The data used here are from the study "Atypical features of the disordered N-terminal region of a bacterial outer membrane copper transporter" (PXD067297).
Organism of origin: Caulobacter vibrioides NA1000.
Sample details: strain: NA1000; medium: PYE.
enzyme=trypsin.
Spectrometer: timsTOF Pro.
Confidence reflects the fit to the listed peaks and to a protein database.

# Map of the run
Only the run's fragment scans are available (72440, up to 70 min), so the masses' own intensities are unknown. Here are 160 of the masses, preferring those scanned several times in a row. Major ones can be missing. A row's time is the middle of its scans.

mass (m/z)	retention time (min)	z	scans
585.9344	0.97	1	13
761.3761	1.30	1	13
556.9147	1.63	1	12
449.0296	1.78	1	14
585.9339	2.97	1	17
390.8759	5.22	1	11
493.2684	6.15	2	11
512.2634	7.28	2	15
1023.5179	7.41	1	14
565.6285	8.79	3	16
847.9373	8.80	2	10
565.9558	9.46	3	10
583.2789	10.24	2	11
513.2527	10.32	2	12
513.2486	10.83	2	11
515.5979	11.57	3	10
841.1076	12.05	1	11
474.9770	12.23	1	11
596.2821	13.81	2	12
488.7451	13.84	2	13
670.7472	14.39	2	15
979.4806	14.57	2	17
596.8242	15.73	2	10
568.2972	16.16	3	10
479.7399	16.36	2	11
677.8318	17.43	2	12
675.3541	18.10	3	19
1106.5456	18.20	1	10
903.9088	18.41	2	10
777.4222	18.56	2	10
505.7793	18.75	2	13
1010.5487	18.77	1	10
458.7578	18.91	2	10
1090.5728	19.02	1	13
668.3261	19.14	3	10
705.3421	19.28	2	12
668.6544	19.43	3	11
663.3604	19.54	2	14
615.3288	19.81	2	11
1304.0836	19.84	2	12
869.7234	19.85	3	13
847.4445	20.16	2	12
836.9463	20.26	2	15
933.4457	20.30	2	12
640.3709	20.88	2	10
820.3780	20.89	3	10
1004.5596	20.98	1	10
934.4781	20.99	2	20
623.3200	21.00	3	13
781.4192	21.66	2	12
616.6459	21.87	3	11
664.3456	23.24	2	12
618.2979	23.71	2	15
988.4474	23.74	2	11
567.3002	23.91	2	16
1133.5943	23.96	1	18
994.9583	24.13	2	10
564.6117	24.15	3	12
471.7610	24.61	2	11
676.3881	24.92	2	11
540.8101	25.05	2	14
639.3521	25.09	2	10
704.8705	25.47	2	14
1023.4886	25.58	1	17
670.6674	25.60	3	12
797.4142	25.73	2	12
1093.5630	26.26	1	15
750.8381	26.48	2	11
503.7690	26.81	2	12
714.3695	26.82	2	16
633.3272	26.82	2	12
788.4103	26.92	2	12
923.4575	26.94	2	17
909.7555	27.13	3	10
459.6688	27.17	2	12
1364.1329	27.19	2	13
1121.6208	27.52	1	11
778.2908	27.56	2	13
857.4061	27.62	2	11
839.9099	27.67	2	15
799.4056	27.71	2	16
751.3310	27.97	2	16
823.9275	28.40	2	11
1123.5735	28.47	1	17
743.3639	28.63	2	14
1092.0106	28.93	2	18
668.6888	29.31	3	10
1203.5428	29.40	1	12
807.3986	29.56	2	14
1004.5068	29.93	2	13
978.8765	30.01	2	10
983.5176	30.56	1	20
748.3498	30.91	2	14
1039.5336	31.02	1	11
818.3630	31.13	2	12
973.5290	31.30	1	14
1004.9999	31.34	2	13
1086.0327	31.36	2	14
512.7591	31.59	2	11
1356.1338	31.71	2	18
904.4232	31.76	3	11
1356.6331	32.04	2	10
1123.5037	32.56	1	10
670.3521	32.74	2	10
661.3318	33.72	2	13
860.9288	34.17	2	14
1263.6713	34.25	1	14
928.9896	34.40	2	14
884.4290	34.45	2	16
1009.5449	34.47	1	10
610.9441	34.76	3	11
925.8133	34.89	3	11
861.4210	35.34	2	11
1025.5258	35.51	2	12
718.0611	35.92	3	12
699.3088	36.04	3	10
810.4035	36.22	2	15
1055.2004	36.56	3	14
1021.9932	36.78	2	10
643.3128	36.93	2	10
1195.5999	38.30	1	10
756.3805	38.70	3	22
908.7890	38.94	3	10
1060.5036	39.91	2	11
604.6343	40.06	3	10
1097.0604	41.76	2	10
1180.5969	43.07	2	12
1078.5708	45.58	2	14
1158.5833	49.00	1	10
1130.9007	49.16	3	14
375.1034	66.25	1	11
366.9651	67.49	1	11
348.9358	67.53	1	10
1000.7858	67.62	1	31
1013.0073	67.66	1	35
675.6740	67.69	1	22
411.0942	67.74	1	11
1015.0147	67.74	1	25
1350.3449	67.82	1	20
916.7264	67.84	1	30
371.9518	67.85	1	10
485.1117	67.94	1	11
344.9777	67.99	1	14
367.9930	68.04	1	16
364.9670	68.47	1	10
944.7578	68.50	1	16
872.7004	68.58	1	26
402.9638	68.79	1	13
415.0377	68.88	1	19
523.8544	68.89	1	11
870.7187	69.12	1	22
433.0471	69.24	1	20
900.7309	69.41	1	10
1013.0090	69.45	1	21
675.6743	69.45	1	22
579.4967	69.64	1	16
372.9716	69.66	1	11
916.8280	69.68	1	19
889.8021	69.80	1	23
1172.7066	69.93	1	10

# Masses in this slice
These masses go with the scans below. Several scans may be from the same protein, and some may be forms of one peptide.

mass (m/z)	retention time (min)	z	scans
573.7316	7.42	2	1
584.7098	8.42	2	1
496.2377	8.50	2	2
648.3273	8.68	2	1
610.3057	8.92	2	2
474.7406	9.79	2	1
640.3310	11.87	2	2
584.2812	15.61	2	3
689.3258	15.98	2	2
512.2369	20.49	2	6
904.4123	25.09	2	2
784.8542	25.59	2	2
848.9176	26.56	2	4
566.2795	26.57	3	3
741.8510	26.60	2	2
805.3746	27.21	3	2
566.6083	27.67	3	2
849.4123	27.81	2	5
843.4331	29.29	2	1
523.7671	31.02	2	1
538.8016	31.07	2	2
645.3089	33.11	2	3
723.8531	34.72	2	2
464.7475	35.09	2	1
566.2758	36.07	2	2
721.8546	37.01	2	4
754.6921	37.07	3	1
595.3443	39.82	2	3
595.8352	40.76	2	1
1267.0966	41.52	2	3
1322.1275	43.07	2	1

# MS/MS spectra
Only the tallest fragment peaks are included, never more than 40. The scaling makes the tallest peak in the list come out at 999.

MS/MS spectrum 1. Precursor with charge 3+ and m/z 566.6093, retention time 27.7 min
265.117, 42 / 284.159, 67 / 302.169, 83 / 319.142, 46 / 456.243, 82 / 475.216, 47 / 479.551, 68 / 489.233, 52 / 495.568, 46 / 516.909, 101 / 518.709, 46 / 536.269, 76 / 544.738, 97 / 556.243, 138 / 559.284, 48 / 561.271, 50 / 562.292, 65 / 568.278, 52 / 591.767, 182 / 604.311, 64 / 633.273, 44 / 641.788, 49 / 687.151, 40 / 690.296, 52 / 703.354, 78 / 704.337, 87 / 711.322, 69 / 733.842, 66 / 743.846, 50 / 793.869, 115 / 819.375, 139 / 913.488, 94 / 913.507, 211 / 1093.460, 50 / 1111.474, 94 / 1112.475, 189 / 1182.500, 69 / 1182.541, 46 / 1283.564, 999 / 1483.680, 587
Peak labels: y11 at 1283.564; y13 at 1483.680; y10(2+) at 591.767; y7 at 819.375; y9(2+) at 556.243; y9 at 1111.474; y6 at 704.337; b3 at 302.169; y10 at 1182.500; b3-H2O at 284.159; y13-NH3(2+) at 733.842; y9-H2O at 1093.460; y11-H2O(2+) at 633.273
Putative peptide: LTSITAYEN(deam)THGFSR
P(correct): 0.98
Other contenders: nothing close
Protein: TonB-dependent receptor (CCNA_02048, A0A0H3C9P0)

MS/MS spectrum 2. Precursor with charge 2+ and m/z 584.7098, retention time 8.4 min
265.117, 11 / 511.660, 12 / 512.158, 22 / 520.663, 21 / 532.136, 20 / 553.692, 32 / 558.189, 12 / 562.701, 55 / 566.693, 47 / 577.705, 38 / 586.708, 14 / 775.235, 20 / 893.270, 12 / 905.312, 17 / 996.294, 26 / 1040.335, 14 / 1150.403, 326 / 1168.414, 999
Peak labels: none
Putative peptide: unknown

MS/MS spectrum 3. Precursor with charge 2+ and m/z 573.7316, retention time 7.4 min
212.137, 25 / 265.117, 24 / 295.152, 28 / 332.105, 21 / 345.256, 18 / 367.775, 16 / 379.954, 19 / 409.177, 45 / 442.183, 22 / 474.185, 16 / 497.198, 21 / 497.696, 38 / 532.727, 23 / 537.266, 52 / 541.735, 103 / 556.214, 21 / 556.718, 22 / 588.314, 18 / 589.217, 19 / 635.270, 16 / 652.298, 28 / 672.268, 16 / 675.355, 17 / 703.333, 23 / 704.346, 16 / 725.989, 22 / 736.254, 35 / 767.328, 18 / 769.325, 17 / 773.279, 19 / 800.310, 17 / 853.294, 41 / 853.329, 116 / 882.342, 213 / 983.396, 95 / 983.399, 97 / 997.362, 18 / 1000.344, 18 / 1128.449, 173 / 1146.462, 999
Peak labels: precursor at 1146.462; y7 at 882.342; b7 at 853.329; precursor-CH4SO(2+) at 541.735; y8 at 983.399; y4 at 537.266; y3 at 409.177; y5 at 652.298; b2 at 265.117; y6 at 767.328; b8 at 1000.344; DDDK internal at 474.185; y5-NH3 at 635.270
Putative peptide: YTDDDKDM(ox)K
P(correct): 0.99
Other contenders: nothing close
Protein: TonB-dependent receptor (CCNA_02048, A0A0H3C9P0)

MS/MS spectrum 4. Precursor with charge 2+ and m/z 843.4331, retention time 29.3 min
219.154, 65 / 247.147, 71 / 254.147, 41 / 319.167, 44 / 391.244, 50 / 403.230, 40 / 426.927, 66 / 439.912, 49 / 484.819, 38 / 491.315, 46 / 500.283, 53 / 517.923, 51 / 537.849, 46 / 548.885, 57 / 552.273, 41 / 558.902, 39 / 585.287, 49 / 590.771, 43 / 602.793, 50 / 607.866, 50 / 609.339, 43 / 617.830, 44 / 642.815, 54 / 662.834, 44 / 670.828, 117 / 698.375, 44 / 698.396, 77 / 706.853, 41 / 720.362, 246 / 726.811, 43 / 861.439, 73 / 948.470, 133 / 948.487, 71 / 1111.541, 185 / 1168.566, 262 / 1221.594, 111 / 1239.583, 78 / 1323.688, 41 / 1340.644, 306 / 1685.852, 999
Peak labels: precursor at 1685.852; y12 at 1340.644; y10 at 1168.566; y13(2+) at 720.362; y9 at 1111.541; y8 at 948.470; y12(2+) at 670.828; y11-H2O at 1221.594; y11 at 1239.583; y7 at 861.439; b2 at 247.147; b5-H2O at 500.283; y6 at 698.375; y5-H2O at 609.339
Putative peptide: FVVTAGYSYAHTEIK
P(correct): 0.99
Other contenders: nothing close
Protein: TonB-dependent receptor (CCNA_02048, A0A0H3C9P0)

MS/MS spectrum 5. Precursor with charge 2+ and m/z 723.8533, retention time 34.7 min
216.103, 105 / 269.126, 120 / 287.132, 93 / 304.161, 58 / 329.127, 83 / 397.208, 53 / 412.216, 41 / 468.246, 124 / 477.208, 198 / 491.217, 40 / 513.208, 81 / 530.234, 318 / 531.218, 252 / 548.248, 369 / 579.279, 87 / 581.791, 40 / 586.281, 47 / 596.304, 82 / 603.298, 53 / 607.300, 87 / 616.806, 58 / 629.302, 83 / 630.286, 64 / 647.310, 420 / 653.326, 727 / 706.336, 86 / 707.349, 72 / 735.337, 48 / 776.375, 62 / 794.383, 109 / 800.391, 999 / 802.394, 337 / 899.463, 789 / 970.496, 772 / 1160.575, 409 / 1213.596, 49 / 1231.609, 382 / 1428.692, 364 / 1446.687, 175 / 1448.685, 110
Peak labels: y7 at 800.391; y8 at 899.463; y9 at 970.496; y6 at 653.326; b6 at 647.310; y10 at 1160.575; y11 at 1231.609; b5 at 548.248; b5-H2O at 530.234; b5-NH3 at 531.218; b4 at 477.208; y4 at 468.246; b3-H2O at 269.126; b7 at 794.383; b3 at 287.132; y11-H2O(2+) at 607.300; y5-NH3 at 579.279; b6-H2O at 629.302; y5 at 596.304; b6-NH3 at 630.286; b7-H2O at 776.375; y3 at 397.208; y11-H2O at 1213.596
Putative peptide: NTAW(kyn)AVFGQASYK
P(correct): 0.90
Other contenders: nothing close
Protein: TonB-dependent receptor (CCNA_02048, A0A0H3C9P0)

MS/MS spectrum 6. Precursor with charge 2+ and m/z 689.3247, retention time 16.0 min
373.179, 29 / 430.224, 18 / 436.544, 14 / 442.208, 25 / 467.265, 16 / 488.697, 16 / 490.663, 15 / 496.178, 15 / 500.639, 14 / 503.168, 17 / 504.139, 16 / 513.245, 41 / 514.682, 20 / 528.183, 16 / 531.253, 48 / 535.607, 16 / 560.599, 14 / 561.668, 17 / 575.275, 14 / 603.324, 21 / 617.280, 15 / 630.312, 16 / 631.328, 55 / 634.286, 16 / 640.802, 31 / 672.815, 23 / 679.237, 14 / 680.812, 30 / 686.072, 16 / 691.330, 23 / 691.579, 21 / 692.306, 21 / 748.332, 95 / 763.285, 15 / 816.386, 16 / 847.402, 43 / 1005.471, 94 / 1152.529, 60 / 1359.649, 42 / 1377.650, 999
Peak labels: precursor at 1377.650; y8 at 748.332; y11 at 1005.471; y12 at 1152.529; b5 at 531.253; y9 at 847.402; b5-H2O at 513.245; y13(2+) at 640.802; precursor-NH3(2+) at 680.812; b4-H2O at 442.208; y6 at 634.286
Putative peptide: PQFSAVGGGSNSNR
P(correct): 0.90
Other contenders: nothing close
Protein: TonB-dependent receptor (CCNA_02048, A0A0H3C9P0)

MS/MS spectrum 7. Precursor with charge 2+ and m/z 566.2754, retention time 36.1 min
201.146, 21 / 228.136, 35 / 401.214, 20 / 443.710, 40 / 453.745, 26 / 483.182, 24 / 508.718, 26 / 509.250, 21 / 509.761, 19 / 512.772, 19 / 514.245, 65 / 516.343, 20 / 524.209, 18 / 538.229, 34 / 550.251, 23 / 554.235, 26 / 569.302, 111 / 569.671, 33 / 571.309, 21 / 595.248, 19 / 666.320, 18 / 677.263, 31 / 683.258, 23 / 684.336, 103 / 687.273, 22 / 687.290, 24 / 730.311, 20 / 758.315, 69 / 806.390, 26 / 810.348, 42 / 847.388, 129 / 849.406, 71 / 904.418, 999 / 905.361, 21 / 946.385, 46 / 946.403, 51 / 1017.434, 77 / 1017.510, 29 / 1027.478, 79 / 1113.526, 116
Peak labels: y8 at 904.418; y7 at 847.388; y5 at 569.302; y6 at 684.336; y8-H2O(2+) at 443.710; b2 at 228.136; y9 at 1017.510; y9(2+) at 509.250; y6-H2O at 666.320
Putative peptide: NIGYDFGFAK
P(correct): 0.99
Other contenders: nothing close
Protein: TonB-dependent receptor (CCNA_02048, A0A0H3C9P0)

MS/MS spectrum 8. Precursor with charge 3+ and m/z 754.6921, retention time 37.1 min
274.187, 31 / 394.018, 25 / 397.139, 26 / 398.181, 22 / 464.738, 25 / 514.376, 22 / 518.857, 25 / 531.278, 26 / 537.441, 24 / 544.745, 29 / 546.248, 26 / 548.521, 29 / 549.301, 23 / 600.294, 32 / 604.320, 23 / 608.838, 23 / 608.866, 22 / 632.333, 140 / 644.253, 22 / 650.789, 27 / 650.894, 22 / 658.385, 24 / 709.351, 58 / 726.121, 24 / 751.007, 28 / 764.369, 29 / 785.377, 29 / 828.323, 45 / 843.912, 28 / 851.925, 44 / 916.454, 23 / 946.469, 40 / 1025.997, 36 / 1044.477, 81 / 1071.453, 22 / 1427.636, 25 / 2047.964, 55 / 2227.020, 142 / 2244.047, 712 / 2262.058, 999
Peak labels: precursor at 2262.058; y5 at 632.333; b18(2+) at 1044.477; y11(2+) at 709.351; b8-NH3 at 828.323; y14(2+) at 851.925; y7 at 946.469; y2 at 274.187; b10(2+) at 544.745; y7-H2O(2+) at 464.738; b13-NH3 at 1427.636; b10-NH3 at 1071.453
Putative peptide: QSDTQDGIKDLDQWTQEVR
P(correct): 0.90
Other contenders: nothing close
Protein: TonB-dependent receptor (CCNA_02048, A0A0H3C9P0)

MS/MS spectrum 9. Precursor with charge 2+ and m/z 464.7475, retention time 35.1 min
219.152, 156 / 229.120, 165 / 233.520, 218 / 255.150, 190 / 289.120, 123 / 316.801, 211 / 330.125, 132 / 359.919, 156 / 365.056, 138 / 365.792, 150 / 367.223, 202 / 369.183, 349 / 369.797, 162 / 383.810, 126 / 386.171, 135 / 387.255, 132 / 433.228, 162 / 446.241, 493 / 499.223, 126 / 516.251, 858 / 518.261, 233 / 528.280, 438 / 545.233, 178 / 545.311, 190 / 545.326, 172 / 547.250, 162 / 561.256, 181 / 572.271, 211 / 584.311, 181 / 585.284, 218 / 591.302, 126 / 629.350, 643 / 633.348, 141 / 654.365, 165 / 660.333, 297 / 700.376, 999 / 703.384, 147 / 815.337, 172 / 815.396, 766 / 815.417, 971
Peak labels: y6 at 700.376; y4 at 516.251; y7 at 815.396; y5 at 629.350; ALFN internal at 446.241; y3 at 369.183; y2 at 255.150; b2 at 229.120; y4-NH3 at 499.223
Putative peptide: LDALFNVH
P(correct): 0.99
Other contenders: nothing close
Protein: TonB-dependent receptor (CCNA_02048, A0A0H3C9P0)

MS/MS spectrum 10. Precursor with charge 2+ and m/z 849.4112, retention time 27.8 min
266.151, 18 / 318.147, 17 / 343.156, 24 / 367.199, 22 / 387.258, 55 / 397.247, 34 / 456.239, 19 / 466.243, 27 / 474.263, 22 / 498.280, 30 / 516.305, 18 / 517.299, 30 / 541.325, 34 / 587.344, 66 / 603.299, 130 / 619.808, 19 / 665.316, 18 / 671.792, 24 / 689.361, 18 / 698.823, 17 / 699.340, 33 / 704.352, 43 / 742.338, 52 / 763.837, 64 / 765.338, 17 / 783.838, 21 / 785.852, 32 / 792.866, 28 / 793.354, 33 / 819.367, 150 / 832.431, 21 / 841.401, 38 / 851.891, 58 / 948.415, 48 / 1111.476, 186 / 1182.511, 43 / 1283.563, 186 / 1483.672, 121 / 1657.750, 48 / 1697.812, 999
The same neutral mass as scan 1, at another charge and at about the same time. Shared peaks include scan 1's y6, y7, y9, y10, y11 and y13.
Peak labels: precursor at 1697.812; y9 at 1111.476; y11 at 1283.563; y7 at 819.367; y5 at 603.299; y13 at 1483.672; b6 at 587.344; y13(2+) at 742.338; y8 at 948.415; y10 at 1182.511; y6 at 704.352; b4-H2O at 397.247; y14(2+) at 792.866; y4 at 466.243; b5 at 516.305; y12(2+) at 698.823
Putative peptide: LTSITAYEN(deam)THGFSR
P(correct): 0.99
Other contenders: nothing close
Protein: TonB-dependent receptor (CCNA_02048, A0A0H3C9P0)

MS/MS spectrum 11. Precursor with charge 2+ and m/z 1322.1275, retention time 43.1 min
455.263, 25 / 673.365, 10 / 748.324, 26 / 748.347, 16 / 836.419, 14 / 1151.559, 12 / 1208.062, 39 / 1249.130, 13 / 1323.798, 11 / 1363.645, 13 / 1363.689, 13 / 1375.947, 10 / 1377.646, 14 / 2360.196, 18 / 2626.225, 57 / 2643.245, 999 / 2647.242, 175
Peak labels: precursor at 2643.245; y8 at 748.324; b5 at 455.263; y14 at 1377.646; b8 at 836.419; b13 at 1363.645; b11 at 1151.559; b7 at 673.365
Putative peptide: LNGAVFAYSIDDPQFSAVGGGSNSNR
P(correct): 0.90
Other contenders: nothing close
Protein: TonB-dependent receptor (CCNA_02048, A0A0H3C9P0)

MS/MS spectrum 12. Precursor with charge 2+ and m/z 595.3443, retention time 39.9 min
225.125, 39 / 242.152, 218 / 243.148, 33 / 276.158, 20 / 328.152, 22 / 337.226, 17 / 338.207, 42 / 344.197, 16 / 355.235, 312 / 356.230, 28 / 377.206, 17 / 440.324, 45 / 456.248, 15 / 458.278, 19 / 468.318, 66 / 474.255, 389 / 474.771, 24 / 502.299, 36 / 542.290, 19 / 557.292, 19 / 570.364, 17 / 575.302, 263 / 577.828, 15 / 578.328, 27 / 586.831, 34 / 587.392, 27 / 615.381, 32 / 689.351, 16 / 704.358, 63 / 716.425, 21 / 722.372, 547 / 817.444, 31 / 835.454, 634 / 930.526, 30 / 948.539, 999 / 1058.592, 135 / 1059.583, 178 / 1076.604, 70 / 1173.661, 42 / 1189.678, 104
Peak labels: y8 at 948.539; y7 at 835.454; y6 at 722.372; y4 at 474.255; b3 at 355.235; y5 at 575.302; b2 at 242.152; y9-NH3 at 1059.583; y9-H2O at 1058.592; precursor at 1189.678; y9 at 1076.604; b4 at 468.318; y6-H2O at 704.358; a4 at 440.324; b3-NH3 at 338.207; b2-NH3 at 225.125; QLLF internal at 502.299; precursor-NH3(2+) at 586.831; b5 at 615.381; y7-H2O at 817.444; y8-H2O at 930.526; a5 at 587.392; y8(2+) at 474.771; PTE internal at 328.152; b6 at 716.425; y2 at 276.158; y5-H2O at 557.292; y3 at 377.206; b3-H2O at 337.226; y4-H2O at 456.248
Putative peptide: LQLLFTPTEK
P(correct): 0.99
Other contenders: nothing close
Protein: TonB-dependent receptor (CCNA_02048, A0A0H3C9P0)

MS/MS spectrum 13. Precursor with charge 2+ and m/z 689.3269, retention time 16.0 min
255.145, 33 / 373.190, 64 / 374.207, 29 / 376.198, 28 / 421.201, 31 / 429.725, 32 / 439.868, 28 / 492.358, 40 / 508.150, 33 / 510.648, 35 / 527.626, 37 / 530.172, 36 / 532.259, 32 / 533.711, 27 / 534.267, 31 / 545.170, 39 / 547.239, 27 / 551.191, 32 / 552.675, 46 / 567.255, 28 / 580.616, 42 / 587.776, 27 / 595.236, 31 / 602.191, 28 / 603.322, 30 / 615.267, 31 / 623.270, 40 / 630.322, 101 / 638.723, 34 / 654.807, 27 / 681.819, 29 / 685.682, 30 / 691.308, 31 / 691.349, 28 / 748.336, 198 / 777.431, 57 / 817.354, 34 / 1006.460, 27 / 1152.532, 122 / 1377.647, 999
Peak labels: precursor at 1377.647; y8 at 748.336; y12 at 1152.532; b6 at 630.322; b3 at 373.190; y7 at 691.308; y3 at 376.198
Putative peptide: PQFSAVGGGSNSNR
P(correct): 0.75
Other contenders: nothing close
Protein: TonB-dependent receptor (CCNA_02048, A0A0H3C9P0), if the peptide is right

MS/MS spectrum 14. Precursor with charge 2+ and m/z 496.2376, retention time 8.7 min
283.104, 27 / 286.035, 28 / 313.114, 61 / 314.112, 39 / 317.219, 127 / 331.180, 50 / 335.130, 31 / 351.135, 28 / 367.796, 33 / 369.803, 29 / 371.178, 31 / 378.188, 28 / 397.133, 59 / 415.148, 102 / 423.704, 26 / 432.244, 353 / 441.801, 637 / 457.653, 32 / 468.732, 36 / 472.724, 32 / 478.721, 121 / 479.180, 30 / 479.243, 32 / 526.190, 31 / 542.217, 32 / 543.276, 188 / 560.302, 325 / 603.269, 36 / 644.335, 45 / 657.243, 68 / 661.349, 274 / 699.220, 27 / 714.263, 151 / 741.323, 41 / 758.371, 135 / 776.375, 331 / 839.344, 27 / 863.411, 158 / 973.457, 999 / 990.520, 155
Peak labels: y4 at 432.244; y7 at 776.375; y5 at 560.302; y6 at 661.349; y5-NH3 at 543.276; y8 at 863.411; b7-H2O at 714.263; y7-H2O at 758.371; y3 at 317.219; b4-NH3 at 415.148; b6-H2O at 657.243; b3-H2O at 313.114; y6(2+) at 331.180; b5-H2O at 542.217
Putative peptide: QSDTQDGIK
P(correct): 0.99
Other contenders: nothing close
Protein: TonB-dependent receptor (CCNA_02048, A0A0H3C9P0)

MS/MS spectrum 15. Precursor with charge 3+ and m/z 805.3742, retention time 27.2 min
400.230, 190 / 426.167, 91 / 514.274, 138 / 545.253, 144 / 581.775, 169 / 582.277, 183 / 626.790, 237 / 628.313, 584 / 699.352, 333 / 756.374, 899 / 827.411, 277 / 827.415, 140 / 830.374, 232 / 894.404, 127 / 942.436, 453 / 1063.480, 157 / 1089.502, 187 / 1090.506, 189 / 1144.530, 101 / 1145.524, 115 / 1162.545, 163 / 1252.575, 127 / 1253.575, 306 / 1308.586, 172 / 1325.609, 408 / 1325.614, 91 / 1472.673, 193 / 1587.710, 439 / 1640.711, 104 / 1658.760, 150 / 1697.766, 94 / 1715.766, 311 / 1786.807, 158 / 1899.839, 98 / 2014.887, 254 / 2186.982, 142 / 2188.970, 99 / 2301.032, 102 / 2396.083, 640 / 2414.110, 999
Peak labels: precursor at 2414.110; y7 at 756.374; y5 at 628.313; y9 at 942.436; b13 at 1587.710; y6 at 699.352; b15 at 1715.766; y8 at 827.411; b18 at 2014.887; y11(2+) at 626.790; b7-NH3 at 830.374; b12 at 1472.673; y3 at 400.230; y10 13C at 1090.506; y10 at 1089.502; b10(2+) 13C at 582.277; b11-NH3 at 1308.586; b10(2+) at 581.775; b10 at 1162.545; b16 at 1786.807; b9 at 1063.480; b14 at 1658.760; y10(2+) at 545.253; y19 at 2186.982; y4 at 514.274; y11 at 1252.575; b10-NH3 at 1145.524; b14-H2O at 1640.711; y20 at 2301.032; b10-H2O at 1144.530; b15-H2O at 1697.766; b11 at 1325.614; YFD internal at 426.167
Putative peptide: LNANYDRDTVYFDAGANNPQR
P(correct): 0.99
Other contenders: nothing close
Protein: TonB-dependent receptor (CCNA_02048, A0A0H3C9P0)

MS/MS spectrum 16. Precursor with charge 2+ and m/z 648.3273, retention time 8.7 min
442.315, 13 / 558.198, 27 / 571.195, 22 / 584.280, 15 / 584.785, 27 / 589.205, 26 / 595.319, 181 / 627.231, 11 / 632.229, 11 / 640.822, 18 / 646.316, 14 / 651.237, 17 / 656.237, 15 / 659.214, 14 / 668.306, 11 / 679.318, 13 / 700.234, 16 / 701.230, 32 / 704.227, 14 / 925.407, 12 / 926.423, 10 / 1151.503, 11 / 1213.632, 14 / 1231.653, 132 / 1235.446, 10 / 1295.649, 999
Peak labels: precursor at 1295.649; y10(2+) at 584.280; y6 at 679.318; y8 at 925.407
Putative peptide: KKNVM(ox)GGFNER
P(correct): 0.90
Other contenders: nothing close
Protein: TonB-dependent receptor (CCNA_02048, A0A0H3C9P0)

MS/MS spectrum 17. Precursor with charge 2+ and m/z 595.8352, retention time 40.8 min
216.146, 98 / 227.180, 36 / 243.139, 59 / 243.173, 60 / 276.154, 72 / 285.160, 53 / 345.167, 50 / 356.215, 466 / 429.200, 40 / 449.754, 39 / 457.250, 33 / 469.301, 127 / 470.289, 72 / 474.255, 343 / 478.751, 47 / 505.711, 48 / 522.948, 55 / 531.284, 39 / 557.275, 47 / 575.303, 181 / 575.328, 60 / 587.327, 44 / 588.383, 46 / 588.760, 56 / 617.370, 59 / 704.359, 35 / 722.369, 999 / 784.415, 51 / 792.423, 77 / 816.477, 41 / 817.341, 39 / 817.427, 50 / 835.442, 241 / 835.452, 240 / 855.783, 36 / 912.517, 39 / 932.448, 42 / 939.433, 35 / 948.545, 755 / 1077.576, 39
Compared with scan 12, the neutral mass is about 0.98 Da heavier. Shared peaks include that scan's y2, y4, y5, y6, y7 and y8. Moved by the same mass: that scan's b2 to 243.139, b3 to 356.215, b4 to 469.301, y9 to 1077.576.
Peak labels: y6 at 722.369; y8 at 948.545; b3 at 356.215; y4 at 474.255; y7 at 835.452; y5 at 575.303; b4 at 469.301; y2 at 276.154; b2 at 243.139; precursor-NH3(2+) at 587.327; TPTE internal at 429.200; y9 at 1077.576; y6-H2O at 704.359
Putative peptide: LQ(deam)LLFTPTEK
P(correct): 0.99
Other contenders: nothing close
Protein: TonB-dependent receptor (CCNA_02048, A0A0H3C9P0)

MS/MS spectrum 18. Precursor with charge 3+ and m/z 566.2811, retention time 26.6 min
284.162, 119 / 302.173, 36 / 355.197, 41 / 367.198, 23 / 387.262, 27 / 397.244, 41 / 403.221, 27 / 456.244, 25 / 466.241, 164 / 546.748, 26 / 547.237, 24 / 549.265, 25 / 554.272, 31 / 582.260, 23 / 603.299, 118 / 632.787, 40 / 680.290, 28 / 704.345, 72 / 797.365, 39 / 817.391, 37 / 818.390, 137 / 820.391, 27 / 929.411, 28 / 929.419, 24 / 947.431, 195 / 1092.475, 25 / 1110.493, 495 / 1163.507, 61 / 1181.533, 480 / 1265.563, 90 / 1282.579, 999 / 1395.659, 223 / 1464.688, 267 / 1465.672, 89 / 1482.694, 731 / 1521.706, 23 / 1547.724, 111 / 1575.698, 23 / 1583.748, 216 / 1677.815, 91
Against scan 1, the neutral mass is about 0.98 Da lighter. The peaks in common include that scan's b3 and y6. Moved by the same mass: scan 1's y7 to 818.390, y9 to 1110.493, y10 to 1181.533, y11 to 1282.579, y13 to 1482.694.
Peak labels: y11 at 1282.579; y13 at 1482.694; y9 at 1110.493; y10 at 1181.533; y13-H2O at 1464.688; y12 at 1395.659; y14 at 1583.748; y8 at 947.431; y4 at 466.241; y7 at 818.390; b3-H2O at 284.162; y5 at 603.299; y11-NH3 at 1265.563; y13-NH3 at 1465.672; y6 at 704.345; b4-H2O at 397.244; y11-H2O(2+) at 632.787; b3 at 302.173; TSIT internal at 403.221; y9-H2O(2+) at 546.748; y9-H2O at 1092.475; y9-NH3(2+) at 547.237; y8-H2O at 929.419; y10-H2O(2+) at 582.260
Putative peptide: LTSITAYENTHGFSR
P(correct): 0.99
Other contenders: nothing close
Protein: TonB-dependent receptor (CCNA_02048, A0A0H3C9P0)

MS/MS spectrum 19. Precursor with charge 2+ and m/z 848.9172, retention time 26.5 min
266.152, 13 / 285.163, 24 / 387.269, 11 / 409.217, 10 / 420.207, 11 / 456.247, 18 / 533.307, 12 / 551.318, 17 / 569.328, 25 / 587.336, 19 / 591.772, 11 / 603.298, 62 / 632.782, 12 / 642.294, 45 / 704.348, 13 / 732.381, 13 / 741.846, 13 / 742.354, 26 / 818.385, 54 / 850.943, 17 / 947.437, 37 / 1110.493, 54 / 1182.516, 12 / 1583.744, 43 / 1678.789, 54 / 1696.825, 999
The same neutral mass as scan 18, in a different charge state and at about the same time. Recurring here: that scan's y5, y6, y7, y8, y9 and y14.
Peak labels: precursor at 1696.825; y5 at 603.298; y7 at 818.385; y9 at 1110.493; y14 at 1583.744; y8 at 947.437; b6-H2O at 569.328; b6 at 587.336; y13(2+) at 741.846; b7-H2O at 732.381; y6 at 704.348; y11-H2O(2+) at 632.782; y3 at 409.217
Putative peptide: LTSITAYENTHGFSR
P(correct): 0.99
Other contenders: nothing close
Protein: TonB-dependent receptor (CCNA_02048, A0A0H3C9P0)

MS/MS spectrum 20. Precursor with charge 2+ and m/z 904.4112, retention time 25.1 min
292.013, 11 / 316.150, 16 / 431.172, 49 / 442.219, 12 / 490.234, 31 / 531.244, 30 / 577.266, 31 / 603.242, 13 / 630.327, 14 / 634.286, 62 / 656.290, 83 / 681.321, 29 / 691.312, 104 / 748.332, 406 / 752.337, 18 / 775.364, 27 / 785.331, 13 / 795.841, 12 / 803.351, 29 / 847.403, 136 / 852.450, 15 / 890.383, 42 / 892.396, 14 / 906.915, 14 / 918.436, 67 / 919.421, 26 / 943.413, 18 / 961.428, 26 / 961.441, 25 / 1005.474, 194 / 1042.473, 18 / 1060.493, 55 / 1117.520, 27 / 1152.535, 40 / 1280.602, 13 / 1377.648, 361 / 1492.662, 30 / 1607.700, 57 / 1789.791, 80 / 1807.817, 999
Against scan 6, the neutral mass is about 430.17 Da heavier. Shared peaks include scan 6's y6, y8, y9, y11 and y12. Shifted by that mass: scan 6's b5 to 961.428 (b9 here).
Peak labels: precursor at 1807.817; y8 at 748.332; y14 at 1377.648; y11 at 1005.474; y9 at 847.403; y7 at 691.312; b6 at 656.290; y10 at 918.436; y6 at 634.286; y16 at 1607.700; b10 at 1060.493; b4 at 431.172; b8 at 890.383; y12 at 1152.535; y4 at 490.234; y5 at 577.266; y15 at 1492.662; b7 at 803.351; a7 at 775.364; b11 at 1117.520; b9 at 961.428; b9-H2O at 943.413; b10-H2O at 1042.473; b3 at 316.150; PQFSAV internal at 630.327; b7-H2O at 785.331; y13 at 1280.602; y16-NH3(2+) at 795.841
Putative peptide: SIDDPQFSAVGGGSNSNR
P(correct): 0.99
Other contenders: nothing close
Protein: TonB-dependent receptor (CCNA_02048, A0A0H3C9P0)

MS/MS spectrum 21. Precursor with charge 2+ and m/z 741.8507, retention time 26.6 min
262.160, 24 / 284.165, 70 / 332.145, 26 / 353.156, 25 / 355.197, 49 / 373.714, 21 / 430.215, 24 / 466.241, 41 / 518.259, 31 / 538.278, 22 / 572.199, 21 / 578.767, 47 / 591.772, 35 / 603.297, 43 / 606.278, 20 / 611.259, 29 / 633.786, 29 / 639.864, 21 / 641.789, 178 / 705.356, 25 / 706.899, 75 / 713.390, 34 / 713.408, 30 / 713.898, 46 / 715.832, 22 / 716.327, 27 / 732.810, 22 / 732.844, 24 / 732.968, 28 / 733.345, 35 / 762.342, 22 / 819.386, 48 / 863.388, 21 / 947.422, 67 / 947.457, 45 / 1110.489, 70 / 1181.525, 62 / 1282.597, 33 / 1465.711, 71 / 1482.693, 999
Against scan 19, this peptide measures about 214.13 Da lighter. The peaks in common include scan 19's y5, y8 and y9.
Peak labels: precursor at 1482.693; y11(2+) at 641.789; b3-H2O at 284.165; y9 at 1110.489; y8 at 947.422; y10 at 1181.525; b4-H2O at 355.197; y5 at 603.297; y4 at 466.241; precursor-NH3(2+) at 733.345; b5-H2O at 518.259; NTH internal at 353.156; precursor-H2O(2+) at 732.844; b8-NH3 at 863.388
Putative peptide: SITAYENTHGFSR
P(correct): 0.99
Other contenders: nothing close
Protein: TonB-dependent receptor (CCNA_02048, A0A0H3C9P0)

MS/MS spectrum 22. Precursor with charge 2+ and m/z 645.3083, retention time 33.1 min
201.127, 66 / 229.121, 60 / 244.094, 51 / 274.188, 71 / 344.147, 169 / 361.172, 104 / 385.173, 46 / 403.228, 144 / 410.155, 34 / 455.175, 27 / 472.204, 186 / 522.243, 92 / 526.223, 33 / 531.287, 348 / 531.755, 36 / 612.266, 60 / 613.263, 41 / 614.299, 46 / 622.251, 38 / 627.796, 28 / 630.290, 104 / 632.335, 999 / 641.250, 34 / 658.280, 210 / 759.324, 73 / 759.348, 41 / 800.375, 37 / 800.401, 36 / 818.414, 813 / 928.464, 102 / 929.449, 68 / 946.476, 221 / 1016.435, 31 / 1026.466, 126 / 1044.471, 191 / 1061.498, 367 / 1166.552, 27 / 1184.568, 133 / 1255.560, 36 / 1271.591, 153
Relative to scan 8, the neutral mass is about 972.45 Da lighter. The peaks in common include scan 8's y2, y5 and y7.
Peak labels: y5 at 632.335; y6 at 818.414; y8 at 1061.498; y4 at 531.287; y7 at 946.476; b5 at 658.280; y8-NH3 at 1044.471; b4 at 472.204; b3 at 344.147; y3 at 403.228; a5 at 630.290; y7-H2O at 928.464; y8-H2O(2+) at 522.243; b6 at 759.324; y2 at 274.188; y7-NH3 at 929.449; a2 at 201.127; b2 at 229.121; DQ internal at 244.094; y6-H2O at 800.401; b5-NH3 at 641.250; b8 at 1016.435; b4-NH3 at 455.175
Putative peptide: DLDQWTQEVR
P(correct): 0.99
Other contenders: nothing close
Protein: TonB-dependent receptor (CCNA_02048, A0A0H3C9P0)

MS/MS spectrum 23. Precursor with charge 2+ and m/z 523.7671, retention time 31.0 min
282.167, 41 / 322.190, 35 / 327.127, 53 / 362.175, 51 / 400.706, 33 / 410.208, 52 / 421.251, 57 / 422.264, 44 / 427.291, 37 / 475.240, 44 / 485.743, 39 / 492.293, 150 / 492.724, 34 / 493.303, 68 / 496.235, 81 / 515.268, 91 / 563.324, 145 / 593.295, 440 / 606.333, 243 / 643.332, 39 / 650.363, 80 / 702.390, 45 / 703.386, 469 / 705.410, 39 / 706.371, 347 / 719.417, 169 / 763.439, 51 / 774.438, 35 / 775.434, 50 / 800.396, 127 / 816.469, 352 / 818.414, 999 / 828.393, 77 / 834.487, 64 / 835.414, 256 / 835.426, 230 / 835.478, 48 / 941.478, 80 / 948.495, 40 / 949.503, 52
Peak labels: y8 at 818.414; y7 at 703.386; y4 at 492.293; y5 at 563.324; y8-H2O at 800.396; y3 at 421.251; DGT(-h2o)A internal at 327.127; y5(2+) at 282.167; y2 at 322.190; y8-H2O(2+) at 400.706
Putative peptide: DLDGT(-h2o)AAVFR
P(correct): 0.85
Other contenders: nothing close
Protein: TonB-dependent receptor (CCNA_02048, A0A0H3C9P0)

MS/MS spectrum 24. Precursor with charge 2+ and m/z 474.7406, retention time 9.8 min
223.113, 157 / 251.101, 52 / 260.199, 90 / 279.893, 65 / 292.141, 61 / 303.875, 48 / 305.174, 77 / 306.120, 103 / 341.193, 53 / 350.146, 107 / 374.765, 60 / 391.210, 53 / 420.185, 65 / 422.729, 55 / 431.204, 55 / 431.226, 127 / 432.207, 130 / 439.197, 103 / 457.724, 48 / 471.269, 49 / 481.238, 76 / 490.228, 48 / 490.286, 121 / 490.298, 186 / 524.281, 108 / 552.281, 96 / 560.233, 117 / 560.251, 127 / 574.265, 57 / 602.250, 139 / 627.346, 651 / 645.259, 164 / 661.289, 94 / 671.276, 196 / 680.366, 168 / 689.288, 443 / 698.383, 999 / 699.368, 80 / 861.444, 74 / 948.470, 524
Peak labels: y6 at 698.383; y5 at 627.346; b6 at 689.288; b6-H2O at 671.276; y6-H2O at 680.366; y7(2+) at 431.226; b5 at 560.251; y4 at 490.286; a6 at 661.289; y2 at 260.199; y5-H2O(2+) at 305.174; HTEI internal at 481.238; y7 at 861.444; b2 at 251.101
Putative peptide: SYAHTEIK
P(correct): 0.99
Other contenders: nothing close
Protein: TonB-dependent receptor (CCNA_02048, A0A0H3C9P0)

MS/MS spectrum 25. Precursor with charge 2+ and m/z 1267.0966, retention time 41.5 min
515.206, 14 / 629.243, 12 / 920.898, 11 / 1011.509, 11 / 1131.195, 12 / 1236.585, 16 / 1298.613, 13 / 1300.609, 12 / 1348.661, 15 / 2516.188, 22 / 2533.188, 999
Peak labels: precursor at 2533.188; y12 at 1348.661; b6 at 515.206; b14 at 1298.613; b7 at 629.243
Putative peptide: GDIDGGNPTGPGFIPFQSDTQDGIK
P(correct): 0.60
Other contenders: nothing close
Protein: TonB-dependent receptor (CCNA_02048, A0A0H3C9P0), if the peptide is right

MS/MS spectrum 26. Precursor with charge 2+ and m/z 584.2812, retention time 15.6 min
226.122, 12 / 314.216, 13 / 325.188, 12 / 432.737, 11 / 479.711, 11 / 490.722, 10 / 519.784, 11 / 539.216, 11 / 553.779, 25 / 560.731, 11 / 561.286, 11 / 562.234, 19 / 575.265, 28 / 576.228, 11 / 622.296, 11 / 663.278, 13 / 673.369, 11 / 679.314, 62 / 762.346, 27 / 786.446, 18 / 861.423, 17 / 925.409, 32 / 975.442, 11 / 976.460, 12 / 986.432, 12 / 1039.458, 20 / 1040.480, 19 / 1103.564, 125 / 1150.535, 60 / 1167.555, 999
Peak labels: precursor at 1167.555; y6 at 679.314; y8 at 925.409; y9 at 1039.458; y8-CH4SO at 861.423; a3 at 314.216; b2-NH3 at 226.122; b3-NH3 at 325.188; b9-H2O at 975.442; y5 at 622.296
Putative peptide: KNVM(ox)GGFNER
P(correct): 0.90
Other contenders: nothing close
Protein: TonB-dependent receptor (CCNA_02048, A0A0H3C9P0)

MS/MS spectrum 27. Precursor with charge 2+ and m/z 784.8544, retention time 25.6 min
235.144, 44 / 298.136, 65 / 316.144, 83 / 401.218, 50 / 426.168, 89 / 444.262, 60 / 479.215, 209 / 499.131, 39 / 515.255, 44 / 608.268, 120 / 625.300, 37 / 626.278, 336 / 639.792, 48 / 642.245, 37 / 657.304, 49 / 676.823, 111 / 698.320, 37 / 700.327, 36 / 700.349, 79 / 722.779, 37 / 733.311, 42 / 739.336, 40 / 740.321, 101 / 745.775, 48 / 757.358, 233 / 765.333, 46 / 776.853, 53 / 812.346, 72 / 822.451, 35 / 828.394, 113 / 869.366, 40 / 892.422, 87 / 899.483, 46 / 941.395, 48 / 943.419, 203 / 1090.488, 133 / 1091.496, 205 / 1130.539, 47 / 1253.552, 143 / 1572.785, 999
Peak labels: b5 at 626.278; y7 at 757.358; b4 at 479.215; y9 at 943.419; y11 at 1253.552; y10 at 1090.488; b5-H2O at 608.268; y8 at 828.394; YFD internal at 426.168; b7 at 812.346; b3-H2O at 298.136; y3 at 401.218; y4 at 515.255; b8 at 869.366
Putative peptide: DTVYFDAGANNPQ(deam)R
P(correct): 0.95
Other contenders: nothing close
Protein: TonB-dependent receptor (CCNA_02048, A0A0H3C9P0)

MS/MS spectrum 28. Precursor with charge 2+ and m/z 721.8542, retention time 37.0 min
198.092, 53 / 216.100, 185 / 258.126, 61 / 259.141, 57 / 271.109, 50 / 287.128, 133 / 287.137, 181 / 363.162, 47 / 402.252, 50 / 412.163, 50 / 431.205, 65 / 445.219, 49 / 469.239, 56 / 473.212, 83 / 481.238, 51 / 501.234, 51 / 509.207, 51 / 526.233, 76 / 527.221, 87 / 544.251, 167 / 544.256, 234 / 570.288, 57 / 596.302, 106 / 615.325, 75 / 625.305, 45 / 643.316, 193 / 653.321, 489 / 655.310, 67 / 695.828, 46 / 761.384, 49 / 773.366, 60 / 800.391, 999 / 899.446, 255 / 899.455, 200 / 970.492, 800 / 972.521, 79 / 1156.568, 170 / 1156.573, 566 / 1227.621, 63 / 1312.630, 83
Relative to scan 5, the neutral mass is about 4.00 Da lighter. Shared peaks include that scan's b3, y5, y6, y7, y8 and y9. Shifted by that mass: that scan's b4 to 473.212, b5 to 544.251, b6 to 643.316, y10 to 1156.573, y11 to 1227.621.
Peak labels: y7 at 800.391; y9 at 970.492; y10 at 1156.573; y6 at 653.321; y8 at 899.455; b6 at 643.316; b2 at 216.100; b3 at 287.137; b5 at 544.251; y5 at 596.302; b5-NH3 at 527.221; b4 at 473.212; b5-H2O at 526.233; a6 at 615.325; y11 at 1227.621; b7-NH3 at 773.366; a3 at 259.141; y10-NH3(2+) at 570.288; a4 at 445.219; b6-H2O at 625.305
Putative peptide: NTAWAVFGQASYK
P(correct): 0.99
Other contenders: nothing close
Protein: TonB-dependent receptor (CCNA_02048, A0A0H3C9P0)

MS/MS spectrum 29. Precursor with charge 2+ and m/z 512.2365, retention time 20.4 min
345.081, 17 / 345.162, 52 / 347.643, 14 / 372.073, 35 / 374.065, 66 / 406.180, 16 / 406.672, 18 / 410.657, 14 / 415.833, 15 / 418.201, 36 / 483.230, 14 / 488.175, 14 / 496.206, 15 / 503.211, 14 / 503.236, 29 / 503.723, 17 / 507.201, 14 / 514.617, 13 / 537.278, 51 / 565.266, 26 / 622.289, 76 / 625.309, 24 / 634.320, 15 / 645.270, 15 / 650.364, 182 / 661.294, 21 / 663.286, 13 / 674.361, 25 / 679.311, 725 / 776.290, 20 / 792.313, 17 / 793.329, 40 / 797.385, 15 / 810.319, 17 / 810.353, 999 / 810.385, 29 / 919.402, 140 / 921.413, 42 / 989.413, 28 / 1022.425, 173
Peak labels: y7 at 810.353; y6 at 679.311; y5 at 622.289; b3 at 345.162; y7-NH3 at 793.329; y3 at 418.201; precursor-H2O(2+) at 503.236; y4 at 565.266; y6-H2O at 661.294; precursor-NH3(2+) at 503.723
Putative peptide: NVMGGFNER
P(correct): 0.99
Other contenders: nothing close
Protein: TonB-dependent receptor (CCNA_02048, A0A0H3C9P0)

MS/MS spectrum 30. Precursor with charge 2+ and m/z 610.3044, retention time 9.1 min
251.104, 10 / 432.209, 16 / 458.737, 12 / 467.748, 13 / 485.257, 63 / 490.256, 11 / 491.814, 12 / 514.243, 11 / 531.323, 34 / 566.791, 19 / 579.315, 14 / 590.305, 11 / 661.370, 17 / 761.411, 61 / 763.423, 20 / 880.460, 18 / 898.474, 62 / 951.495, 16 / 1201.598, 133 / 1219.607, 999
Relative to scan 24, the neutral mass is about 271.13 Da heavier. Recurring here: that scan's b2. Shifted by that mass, divided by the ion's charge: scan 24's y2 to 531.323 (y4 here), y4 to 761.411 (y6 here), y5 to 898.474 (y7 here), y7(2+) to 566.791 (y9(2+) here).
Peak labels: precursor at 1219.607; y8(2+) at 485.257; y7 at 898.474; y6 at 761.411; y4 at 531.323; y9(2+) at 566.791; y7-H2O at 880.460; y8-H2O at 951.495; b9-H2O(2+) at 514.243; b2 at 251.104
Putative peptide: SYAHTEIKDR
P(correct): 0.99
Other contenders: nothing close
Protein: TonB-dependent receptor (CCNA_02048, A0A0H3C9P0)

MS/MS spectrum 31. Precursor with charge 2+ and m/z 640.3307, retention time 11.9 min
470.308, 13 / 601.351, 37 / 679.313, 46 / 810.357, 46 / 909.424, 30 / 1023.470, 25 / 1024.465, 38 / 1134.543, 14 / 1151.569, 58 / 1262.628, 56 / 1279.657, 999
Against scan 29, this peptide measures about 256.19 Da heavier. The peaks in common include that scan's y6 and y7. Moved by the same mass: that scan's b3 to 601.351 (b5 here).
Peak labels: precursor at 1279.657; y10 at 1151.569; y6 at 679.313; y7 at 810.357; b5 at 601.351; y8 at 909.424; y9 at 1023.470; y10-NH3 at 1134.543; b4 at 470.308
Putative peptide: KKNVMGGFNER
P(correct): 0.99
Other contenders: nothing close
Protein: TonB-dependent receptor (CCNA_02048, A0A0H3C9P0)

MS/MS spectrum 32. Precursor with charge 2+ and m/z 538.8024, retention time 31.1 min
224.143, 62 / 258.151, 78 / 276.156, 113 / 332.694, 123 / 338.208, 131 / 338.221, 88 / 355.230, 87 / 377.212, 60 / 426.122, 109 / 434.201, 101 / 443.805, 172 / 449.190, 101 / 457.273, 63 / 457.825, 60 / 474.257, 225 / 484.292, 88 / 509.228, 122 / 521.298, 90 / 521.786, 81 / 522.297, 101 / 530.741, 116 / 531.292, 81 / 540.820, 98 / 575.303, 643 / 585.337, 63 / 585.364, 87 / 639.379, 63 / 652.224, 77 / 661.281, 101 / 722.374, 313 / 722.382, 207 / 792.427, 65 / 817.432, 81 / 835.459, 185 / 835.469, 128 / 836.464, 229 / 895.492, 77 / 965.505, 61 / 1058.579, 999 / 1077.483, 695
Relative to scan 12, this peptide measures about 113.08 Da lighter. Shared peaks include that scan's y2, y4, y5, y6 and y7.
Peak labels: y5 at 575.303; y6 at 722.374; y4 at 474.257; y7 at 835.459; b3-NH3 at 338.208; y2 at 276.156; b4-H2O at 484.292; b5-H2O at 585.337; b2-H2O at 224.143
Putative peptide: QLLFTPTEK
P(correct): 0.99
Other contenders: nothing close
Protein: TonB-dependent receptor (CCNA_02048, A0A0H3C9P0)

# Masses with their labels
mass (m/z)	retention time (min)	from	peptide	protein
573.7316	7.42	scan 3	YTDDDKDM(ox)K	TonB-dependent receptor (A0A0H3C9P0)
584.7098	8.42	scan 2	unassigned	-
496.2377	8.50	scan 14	QSDTQDGIK	TonB-dependent receptor (A0A0H3C9P0)
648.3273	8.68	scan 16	KKNVM(ox)GGFNER	TonB-dependent receptor (A0A0H3C9P0)
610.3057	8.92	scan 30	SYAHTEIKDR	TonB-dependent receptor (A0A0H3C9P0)
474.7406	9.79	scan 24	SYAHTEIK	TonB-dependent receptor (A0A0H3C9P0)
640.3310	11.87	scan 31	KKNVMGGFNER	TonB-dependent receptor (A0A0H3C9P0)
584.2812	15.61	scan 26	KNVM(ox)GGFNER	TonB-dependent receptor (A0A0H3C9P0)
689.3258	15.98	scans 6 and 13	PQFSAVGGGSNSNR	TonB-dependent receptor (A0A0H3C9P0)
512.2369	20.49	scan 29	NVMGGFNER	TonB-dependent receptor (A0A0H3C9P0)
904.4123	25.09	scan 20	SIDDPQFSAVGGGSNSNR	TonB-dependent receptor (A0A0H3C9P0)
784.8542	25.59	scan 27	DTVYFDAGANNPQ(deam)R	TonB-dependent receptor (A0A0H3C9P0)
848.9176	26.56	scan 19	LTSITAYENTHGFSR	TonB-dependent receptor (A0A0H3C9P0)
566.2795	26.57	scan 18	LTSITAYENTHGFSR	TonB-dependent receptor (A0A0H3C9P0)
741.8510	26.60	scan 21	SITAYENTHGFSR	TonB-dependent receptor (A0A0H3C9P0)
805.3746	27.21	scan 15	LNANYDRDTVYFDAGANNPQR	TonB-dependent receptor (A0A0H3C9P0)
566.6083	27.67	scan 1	LTSITAYEN(deam)THGFSR	TonB-dependent receptor (A0A0H3C9P0)
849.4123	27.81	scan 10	LTSITAYEN(deam)THGFSR	TonB-dependent receptor (A0A0H3C9P0)
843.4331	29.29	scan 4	FVVTAGYSYAHTEIK	TonB-dependent receptor (A0A0H3C9P0)
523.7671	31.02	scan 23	DLDGT(-h2o)AAVFR	TonB-dependent receptor (A0A0H3C9P0)
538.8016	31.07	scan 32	QLLFTPTEK	TonB-dependent receptor (A0A0H3C9P0)
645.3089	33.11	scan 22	DLDQWTQEVR	TonB-dependent receptor (A0A0H3C9P0)
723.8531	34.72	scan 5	NTAW(kyn)AVFGQASYK	TonB-dependent receptor (A0A0H3C9P0)
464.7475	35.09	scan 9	LDALFNVH	TonB-dependent receptor (A0A0H3C9P0)
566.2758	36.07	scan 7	NIGYDFGFAK	TonB-dependent receptor (A0A0H3C9P0)
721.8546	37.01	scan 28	NTAWAVFGQASYK	TonB-dependent receptor (A0A0H3C9P0)
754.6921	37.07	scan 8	QSDTQDGIKDLDQWTQEVR	TonB-dependent receptor (A0A0H3C9P0)
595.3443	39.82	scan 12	LQLLFTPTEK	TonB-dependent receptor (A0A0H3C9P0)
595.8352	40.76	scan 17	LQ(deam)LLFTPTEK	TonB-dependent receptor (A0A0H3C9P0)
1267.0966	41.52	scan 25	GDIDGGNPTGPGFIPFQSDTQDGIK (uncertain)	TonB-dependent receptor (A0A0H3C9P0), if the peptide is right
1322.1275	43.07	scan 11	LNGAVFAYSIDDPQFSAVGGGSNSNR	TonB-dependent receptor (A0A0H3C9P0)

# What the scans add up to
- Scans 1, 3, 4, 5, 6, 7, 8, 9, 10, 11, 12, 14, 15, 16, 17, 18, 19, 20, 21, 22, 23, 24, 26, 27, 28, 29, 30, 31 and 32: 23 peptides of TonB-dependent receptor (CCNA_02048, A0A0H3C9P0). These scans cover residues 225-235, 239-256, 259-268, 279-299, 308-332, 349-367, 407-419, 432-440, 524-549 and 573-589 of its 726 residues. Scans 13 and 25 may belong here too.